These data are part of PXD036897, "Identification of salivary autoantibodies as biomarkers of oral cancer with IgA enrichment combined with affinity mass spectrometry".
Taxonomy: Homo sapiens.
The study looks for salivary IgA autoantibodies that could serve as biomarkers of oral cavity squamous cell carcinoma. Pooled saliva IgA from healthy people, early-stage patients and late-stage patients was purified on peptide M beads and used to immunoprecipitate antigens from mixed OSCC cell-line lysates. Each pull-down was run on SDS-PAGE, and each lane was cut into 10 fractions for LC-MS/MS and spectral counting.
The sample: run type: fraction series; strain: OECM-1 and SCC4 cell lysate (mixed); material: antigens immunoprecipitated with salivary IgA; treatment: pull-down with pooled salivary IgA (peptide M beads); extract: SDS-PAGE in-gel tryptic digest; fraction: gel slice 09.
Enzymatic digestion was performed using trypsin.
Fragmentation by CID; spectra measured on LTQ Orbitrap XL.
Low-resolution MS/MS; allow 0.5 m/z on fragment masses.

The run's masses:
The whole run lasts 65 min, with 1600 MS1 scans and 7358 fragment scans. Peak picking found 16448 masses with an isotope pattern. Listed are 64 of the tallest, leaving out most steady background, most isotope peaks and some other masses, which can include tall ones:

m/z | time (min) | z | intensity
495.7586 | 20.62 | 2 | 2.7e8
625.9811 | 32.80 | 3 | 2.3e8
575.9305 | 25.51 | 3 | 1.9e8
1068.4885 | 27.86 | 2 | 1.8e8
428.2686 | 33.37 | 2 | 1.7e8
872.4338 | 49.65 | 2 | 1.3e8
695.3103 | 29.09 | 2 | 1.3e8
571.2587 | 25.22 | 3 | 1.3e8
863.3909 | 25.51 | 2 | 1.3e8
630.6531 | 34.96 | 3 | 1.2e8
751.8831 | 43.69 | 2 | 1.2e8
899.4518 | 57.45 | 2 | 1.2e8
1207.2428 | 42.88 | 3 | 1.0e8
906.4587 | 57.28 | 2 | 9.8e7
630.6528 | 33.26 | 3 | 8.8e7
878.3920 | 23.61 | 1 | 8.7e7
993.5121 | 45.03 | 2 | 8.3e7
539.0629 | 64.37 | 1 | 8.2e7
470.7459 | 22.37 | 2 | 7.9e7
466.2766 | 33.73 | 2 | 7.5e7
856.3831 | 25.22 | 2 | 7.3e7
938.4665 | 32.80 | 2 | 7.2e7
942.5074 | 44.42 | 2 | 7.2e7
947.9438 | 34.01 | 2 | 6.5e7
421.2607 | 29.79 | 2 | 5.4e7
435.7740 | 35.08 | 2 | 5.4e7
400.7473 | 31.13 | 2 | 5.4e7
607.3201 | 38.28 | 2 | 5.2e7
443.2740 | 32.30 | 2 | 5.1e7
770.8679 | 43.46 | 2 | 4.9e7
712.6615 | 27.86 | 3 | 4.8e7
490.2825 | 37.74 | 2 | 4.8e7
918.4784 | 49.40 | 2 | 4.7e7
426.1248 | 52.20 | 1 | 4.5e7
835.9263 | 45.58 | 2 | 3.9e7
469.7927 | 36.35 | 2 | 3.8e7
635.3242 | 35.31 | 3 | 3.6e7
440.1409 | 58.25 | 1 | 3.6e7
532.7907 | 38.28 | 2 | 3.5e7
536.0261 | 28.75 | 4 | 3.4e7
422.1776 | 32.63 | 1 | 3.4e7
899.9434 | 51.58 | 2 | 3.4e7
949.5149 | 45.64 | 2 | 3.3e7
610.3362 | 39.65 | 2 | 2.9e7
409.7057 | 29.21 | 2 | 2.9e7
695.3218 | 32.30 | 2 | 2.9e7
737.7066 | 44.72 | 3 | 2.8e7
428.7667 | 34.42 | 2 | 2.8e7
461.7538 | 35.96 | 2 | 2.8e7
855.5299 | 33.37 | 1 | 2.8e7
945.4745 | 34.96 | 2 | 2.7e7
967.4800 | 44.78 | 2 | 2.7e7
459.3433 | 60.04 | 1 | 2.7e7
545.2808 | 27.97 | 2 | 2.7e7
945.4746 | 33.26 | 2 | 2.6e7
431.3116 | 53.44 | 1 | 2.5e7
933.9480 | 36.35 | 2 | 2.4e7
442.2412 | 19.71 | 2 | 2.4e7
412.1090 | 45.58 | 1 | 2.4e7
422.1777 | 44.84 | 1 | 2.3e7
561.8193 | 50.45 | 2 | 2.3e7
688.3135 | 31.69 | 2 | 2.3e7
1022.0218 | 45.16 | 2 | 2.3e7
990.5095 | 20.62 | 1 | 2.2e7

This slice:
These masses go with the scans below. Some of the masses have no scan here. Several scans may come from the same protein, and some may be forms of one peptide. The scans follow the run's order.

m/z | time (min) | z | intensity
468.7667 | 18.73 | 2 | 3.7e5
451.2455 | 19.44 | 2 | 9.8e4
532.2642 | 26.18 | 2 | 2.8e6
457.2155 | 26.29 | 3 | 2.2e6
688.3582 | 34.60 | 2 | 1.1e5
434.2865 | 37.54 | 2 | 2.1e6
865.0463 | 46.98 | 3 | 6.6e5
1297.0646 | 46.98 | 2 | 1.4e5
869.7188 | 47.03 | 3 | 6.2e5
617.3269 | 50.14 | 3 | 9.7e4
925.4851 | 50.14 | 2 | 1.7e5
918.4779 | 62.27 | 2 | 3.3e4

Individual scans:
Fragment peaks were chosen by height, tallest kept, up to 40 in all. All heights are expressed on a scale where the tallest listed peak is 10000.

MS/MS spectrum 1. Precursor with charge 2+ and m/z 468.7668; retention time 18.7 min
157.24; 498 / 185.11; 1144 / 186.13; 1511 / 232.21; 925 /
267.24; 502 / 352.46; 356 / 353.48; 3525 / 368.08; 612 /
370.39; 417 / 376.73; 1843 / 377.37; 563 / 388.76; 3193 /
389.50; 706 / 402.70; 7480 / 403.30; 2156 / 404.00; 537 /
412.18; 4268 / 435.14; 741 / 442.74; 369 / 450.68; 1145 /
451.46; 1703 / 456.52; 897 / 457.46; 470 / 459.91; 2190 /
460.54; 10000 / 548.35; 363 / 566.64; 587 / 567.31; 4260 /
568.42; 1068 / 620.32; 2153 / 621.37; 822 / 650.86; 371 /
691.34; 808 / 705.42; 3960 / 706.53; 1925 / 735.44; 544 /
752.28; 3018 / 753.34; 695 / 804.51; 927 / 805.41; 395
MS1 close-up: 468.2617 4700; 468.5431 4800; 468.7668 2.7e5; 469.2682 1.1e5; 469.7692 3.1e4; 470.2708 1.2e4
Identified fragments:
402.70	b8++
412.18	y8++
567.31	y5
705.42	b7
353.48	b7++
752.28	y7
459.91	precursor-H2O++
706.53	b7 isotope
376.73	y7++
185.11	b2
804.51	b8
232.21	y2
753.34	y7 isotope
735.44	y7-NH3
157.24	a2
370.39	b4
Top candidate: LAGKPTHVN [secure]

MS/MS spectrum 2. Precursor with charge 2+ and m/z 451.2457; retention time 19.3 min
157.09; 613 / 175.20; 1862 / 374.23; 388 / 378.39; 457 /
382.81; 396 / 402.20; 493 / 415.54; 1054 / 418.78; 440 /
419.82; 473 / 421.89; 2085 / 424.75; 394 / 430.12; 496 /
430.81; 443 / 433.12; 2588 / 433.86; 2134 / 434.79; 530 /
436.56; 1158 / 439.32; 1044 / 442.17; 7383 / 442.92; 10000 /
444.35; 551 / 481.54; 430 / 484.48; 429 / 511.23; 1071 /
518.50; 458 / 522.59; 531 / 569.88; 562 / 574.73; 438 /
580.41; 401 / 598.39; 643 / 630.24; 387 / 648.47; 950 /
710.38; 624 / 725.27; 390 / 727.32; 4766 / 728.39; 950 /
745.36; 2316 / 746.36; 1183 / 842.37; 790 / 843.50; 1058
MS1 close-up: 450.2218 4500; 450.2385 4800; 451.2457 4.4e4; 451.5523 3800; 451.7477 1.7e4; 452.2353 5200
Identified fragments:
442.17	precursor-H2O++
727.32	b7
745.36	y7
175.20	y1
746.36	y7 isotope
511.23	b5
648.47	y6
728.39	b7 isotope
598.39	b6
710.38	b7-NH3
157.09	y1-H2O
580.41	b6-H2O
374.23	y3-NH3
630.24	y6-H2O
Top candidate: RPSGISER [secure]

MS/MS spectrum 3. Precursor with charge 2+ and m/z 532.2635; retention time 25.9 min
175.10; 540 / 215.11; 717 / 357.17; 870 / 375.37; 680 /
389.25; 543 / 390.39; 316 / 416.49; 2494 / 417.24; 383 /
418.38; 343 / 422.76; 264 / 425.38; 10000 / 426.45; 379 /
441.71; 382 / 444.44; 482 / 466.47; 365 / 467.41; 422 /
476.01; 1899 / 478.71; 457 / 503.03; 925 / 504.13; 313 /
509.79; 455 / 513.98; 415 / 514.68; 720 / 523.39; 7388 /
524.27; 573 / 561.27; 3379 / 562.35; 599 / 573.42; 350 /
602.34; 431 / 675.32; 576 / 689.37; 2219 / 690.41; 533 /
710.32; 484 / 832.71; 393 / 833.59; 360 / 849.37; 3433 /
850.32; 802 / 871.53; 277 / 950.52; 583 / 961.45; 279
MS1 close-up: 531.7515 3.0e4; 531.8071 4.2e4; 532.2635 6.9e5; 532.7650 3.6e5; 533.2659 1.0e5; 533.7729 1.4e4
Identified fragments: nothing assigned
Top candidate: no confident match

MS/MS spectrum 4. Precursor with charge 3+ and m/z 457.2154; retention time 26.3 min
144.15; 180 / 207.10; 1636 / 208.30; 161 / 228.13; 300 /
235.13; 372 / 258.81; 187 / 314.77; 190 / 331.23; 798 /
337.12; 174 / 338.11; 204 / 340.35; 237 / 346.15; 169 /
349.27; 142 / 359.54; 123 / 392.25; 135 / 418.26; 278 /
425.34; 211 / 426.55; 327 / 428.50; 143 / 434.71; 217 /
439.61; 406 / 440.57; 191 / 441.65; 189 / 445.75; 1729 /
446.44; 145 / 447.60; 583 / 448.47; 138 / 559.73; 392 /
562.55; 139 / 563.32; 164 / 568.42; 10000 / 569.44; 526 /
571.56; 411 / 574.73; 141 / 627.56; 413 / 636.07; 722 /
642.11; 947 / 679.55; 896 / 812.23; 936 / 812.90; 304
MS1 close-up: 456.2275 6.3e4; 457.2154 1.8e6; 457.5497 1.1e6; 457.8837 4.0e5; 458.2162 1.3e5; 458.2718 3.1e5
Identified fragments: nothing assigned
Top candidate: no confident match

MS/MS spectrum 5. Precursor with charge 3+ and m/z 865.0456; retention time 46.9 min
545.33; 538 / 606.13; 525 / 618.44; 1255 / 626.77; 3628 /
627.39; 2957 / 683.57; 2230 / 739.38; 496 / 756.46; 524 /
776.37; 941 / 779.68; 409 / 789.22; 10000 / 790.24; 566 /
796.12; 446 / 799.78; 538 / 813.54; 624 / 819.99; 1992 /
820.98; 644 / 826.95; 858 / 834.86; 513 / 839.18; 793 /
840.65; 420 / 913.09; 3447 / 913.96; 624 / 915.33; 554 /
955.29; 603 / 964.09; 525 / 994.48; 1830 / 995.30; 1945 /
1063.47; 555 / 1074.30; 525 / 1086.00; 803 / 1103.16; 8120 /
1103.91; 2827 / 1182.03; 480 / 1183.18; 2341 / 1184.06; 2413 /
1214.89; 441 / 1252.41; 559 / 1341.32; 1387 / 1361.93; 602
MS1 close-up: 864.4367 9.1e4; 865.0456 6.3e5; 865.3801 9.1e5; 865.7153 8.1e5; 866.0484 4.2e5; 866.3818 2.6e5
Identified fragments:
789.22	y21+++
1103.16	y20++
626.77	y11++
913.09	y17++
1183.18	y21++
683.57	y12++
819.99	y15++
994.48	y18++
1341.32	b12
776.37	y14++
826.95	y22+++
955.29	b8
1252.41	y11
606.13	b5
1074.30	y19++
739.38	b14-H2O++
1214.89	b22-H2O++
Top candidate: DLC[Carbamidomethyl]GC[Carbamidomethyl]YSVSSVLPGC[Carbamidomethyl]AEPWNHGK [probable]

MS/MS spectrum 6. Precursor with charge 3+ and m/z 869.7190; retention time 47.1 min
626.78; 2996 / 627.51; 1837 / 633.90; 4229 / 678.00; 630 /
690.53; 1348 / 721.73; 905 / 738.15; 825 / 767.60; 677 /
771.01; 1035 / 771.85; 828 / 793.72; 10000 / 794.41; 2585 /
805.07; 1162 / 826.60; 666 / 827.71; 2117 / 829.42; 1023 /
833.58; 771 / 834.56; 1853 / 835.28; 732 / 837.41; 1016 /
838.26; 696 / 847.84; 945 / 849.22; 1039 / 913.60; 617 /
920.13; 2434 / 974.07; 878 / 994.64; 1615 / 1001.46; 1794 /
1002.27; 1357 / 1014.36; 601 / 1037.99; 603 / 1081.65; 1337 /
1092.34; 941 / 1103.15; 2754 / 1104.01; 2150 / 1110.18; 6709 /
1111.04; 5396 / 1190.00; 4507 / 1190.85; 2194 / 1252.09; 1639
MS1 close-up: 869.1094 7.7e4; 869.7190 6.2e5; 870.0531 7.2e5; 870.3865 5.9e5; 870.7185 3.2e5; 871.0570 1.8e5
Identified fragments:
793.72	y21+++
1110.18	y20++
1190.00	y21++
626.78	y11++
994.64	y18++
1081.65	y19++
738.15	y6
835.28	b15++
767.60	y14-H2O++
826.60	b15-H2O++
Top candidate: DLC[Carbamidomethyl]GC[Propionamide]YSVSSVLPGC[Carbamidomethyl]AEPWNHGK [uncertain]

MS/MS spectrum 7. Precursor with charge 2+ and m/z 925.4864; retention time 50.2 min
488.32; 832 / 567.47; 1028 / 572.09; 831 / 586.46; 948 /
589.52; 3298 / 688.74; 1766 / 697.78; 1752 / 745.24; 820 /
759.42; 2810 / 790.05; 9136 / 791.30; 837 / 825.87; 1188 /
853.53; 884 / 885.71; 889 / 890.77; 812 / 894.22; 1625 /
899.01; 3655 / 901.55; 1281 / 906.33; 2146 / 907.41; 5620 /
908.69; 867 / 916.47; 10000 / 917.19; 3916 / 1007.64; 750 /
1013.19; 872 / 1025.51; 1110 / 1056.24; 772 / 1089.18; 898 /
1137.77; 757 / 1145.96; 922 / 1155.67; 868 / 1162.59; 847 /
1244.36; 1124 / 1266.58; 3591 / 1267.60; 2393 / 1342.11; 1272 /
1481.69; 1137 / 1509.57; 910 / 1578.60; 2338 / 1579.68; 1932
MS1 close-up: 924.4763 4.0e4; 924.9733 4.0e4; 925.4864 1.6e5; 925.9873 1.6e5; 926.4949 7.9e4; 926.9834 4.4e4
Identified fragments:
916.47	precursor-H2O++
790.05	y15++
917.19	precursor-NH3++
1266.58	y12
589.52	y5
759.42	y7
1267.60	y12 isotope
1578.60	y15
906.33	y8
1579.68	y15 isotope
697.78	y13++
1481.69	y14
1244.36	b12-NH3
1162.59	b11
488.32	y4
1007.64	y9
Top candidate: QE[Methyl]PSQGTTTFAVTSILR [probable]

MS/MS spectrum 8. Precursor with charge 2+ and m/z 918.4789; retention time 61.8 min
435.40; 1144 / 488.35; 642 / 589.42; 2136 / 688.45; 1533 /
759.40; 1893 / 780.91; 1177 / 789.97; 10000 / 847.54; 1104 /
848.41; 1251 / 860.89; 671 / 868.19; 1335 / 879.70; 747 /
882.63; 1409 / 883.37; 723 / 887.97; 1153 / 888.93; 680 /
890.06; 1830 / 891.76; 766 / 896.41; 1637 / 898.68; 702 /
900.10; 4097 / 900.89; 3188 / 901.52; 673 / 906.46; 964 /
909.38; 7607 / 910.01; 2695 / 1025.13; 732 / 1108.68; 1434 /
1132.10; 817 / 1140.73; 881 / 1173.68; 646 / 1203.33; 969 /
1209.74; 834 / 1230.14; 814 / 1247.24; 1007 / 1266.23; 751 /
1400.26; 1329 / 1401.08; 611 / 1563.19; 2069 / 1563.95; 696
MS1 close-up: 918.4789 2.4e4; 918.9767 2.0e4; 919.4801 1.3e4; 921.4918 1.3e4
Compared with scan 7, the neutral mass is about 14.02 Da lighter. The peaks in common include that scan's y4, y5, y7, y8 and y15++.
Identified fragments:
789.97	y15++
909.38	precursor-H2O++
589.42	y5
759.40	y7
688.45	y6
1108.68	y10
780.91	y15-H2O++
906.46	y8
1209.74	y11
488.35	y4
Top candidate: QEPSQGTTTFAVTSILR [secure]

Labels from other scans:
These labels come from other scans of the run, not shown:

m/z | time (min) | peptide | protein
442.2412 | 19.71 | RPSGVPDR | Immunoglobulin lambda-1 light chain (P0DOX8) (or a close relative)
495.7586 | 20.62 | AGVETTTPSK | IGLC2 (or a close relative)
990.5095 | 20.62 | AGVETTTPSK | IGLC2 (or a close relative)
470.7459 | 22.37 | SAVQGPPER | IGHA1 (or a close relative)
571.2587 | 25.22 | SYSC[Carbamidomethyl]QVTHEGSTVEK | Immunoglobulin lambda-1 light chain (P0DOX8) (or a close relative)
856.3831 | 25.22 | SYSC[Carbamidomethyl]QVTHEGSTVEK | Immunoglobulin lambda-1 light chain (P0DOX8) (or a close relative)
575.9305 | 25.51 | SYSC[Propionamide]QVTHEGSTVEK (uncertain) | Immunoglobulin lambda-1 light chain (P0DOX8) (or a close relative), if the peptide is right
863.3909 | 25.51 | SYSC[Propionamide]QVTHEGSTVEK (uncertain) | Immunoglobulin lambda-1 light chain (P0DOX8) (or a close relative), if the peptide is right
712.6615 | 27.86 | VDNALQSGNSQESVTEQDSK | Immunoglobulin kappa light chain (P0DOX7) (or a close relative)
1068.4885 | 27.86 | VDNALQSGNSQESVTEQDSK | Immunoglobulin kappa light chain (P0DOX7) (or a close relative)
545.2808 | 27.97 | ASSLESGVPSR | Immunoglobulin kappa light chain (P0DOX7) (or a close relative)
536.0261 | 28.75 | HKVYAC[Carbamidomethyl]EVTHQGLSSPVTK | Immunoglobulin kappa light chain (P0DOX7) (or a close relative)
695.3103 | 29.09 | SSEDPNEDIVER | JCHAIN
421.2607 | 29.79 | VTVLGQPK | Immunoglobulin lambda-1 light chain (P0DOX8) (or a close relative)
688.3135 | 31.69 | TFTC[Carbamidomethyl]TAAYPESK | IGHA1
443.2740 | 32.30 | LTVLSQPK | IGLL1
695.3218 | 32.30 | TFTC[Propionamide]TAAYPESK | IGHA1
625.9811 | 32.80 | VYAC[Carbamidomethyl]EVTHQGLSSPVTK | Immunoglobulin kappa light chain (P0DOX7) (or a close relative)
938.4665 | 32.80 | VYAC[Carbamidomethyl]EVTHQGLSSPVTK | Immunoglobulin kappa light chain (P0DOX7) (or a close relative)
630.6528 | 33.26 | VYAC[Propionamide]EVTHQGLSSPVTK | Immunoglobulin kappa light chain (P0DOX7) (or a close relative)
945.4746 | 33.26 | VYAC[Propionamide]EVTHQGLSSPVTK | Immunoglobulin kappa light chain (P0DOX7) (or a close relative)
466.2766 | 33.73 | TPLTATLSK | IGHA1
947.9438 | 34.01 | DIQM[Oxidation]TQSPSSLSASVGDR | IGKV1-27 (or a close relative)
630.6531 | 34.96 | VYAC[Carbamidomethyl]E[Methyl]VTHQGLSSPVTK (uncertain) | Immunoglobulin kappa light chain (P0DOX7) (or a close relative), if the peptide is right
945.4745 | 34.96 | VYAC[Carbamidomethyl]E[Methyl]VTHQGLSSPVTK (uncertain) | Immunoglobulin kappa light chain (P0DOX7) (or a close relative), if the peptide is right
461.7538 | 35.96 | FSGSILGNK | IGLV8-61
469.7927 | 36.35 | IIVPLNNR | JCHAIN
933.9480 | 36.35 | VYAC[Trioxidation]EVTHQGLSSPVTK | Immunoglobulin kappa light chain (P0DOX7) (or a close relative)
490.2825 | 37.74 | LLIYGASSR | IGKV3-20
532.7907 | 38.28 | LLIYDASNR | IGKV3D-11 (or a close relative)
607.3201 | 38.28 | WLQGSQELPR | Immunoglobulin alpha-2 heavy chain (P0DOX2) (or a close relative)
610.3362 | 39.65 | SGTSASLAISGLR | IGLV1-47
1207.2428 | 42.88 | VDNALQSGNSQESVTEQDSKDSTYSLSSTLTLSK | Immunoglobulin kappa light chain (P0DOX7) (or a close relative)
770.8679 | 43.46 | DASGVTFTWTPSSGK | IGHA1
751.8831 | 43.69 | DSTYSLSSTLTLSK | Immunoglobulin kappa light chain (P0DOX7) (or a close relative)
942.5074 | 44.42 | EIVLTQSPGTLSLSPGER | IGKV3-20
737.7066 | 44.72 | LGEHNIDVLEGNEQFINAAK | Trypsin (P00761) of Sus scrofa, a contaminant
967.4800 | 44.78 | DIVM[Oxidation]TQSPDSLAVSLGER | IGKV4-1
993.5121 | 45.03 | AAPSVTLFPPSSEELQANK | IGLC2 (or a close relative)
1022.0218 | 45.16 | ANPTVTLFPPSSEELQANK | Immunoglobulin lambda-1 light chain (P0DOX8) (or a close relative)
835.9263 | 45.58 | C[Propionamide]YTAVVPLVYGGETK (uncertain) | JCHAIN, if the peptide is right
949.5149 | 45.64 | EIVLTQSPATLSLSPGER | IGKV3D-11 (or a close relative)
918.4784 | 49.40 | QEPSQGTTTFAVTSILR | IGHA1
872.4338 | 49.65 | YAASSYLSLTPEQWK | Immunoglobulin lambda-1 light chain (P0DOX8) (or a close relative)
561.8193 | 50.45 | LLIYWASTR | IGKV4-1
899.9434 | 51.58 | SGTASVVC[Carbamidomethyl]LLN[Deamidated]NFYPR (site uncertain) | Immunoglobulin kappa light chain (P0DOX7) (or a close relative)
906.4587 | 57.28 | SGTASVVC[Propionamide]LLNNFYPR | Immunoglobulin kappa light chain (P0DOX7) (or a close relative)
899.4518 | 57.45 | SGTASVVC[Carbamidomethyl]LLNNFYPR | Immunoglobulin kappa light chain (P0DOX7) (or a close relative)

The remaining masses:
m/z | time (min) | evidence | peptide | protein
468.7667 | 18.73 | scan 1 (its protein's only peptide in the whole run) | LAGKPTHVN | IGHA1 (or a close relative) (rests on one peptide)
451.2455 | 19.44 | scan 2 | RPSGISER | IGLV10-54
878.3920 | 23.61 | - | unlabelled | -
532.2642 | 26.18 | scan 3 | unlabelled | -
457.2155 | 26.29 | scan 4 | unlabelled | -
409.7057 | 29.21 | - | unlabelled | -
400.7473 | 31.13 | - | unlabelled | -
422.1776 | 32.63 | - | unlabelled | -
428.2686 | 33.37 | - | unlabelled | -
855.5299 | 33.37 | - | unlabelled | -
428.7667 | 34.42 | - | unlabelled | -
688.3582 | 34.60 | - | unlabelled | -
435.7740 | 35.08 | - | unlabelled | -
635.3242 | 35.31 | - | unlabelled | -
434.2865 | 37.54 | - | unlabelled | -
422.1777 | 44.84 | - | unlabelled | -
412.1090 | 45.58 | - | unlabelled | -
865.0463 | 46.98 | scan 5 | DLC[Carbamidomethyl]GC[Carbamidomethyl]YSVSSVLPGC[Carbamidomethyl]AEPWNHGK | IGHA1
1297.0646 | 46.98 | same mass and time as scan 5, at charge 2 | DLC[Carbamidomethyl]GC[Carbamidomethyl]YSVSSVLPGC[Carbamidomethyl]AEPWNHGK | IGHA1
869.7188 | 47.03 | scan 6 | DLC[Carbamidomethyl]GC[Propionamide]YSVSSVLPGC[Carbamidomethyl]AEPWNHGK (only a guess) | IGHA1, if the peptide is right
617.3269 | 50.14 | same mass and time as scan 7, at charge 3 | QE[Methyl]PSQGTTTFAVTSILR | IGHA1
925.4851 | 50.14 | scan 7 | QE[Methyl]PSQGTTTFAVTSILR | IGHA1
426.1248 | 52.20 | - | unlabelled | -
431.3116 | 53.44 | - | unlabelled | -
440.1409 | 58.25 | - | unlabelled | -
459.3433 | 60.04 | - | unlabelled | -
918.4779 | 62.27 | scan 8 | QEPSQGTTTFAVTSILR | IGHA1
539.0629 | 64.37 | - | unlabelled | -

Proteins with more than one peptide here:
- Scans 5, 7 and 8: 2 peptides of Immunoglobulin heavy constant alpha 1 (IGHA1, P01876). These scans cover residues 178-200 and 283-299 of its 398 residues. Scan 6 may belong here too.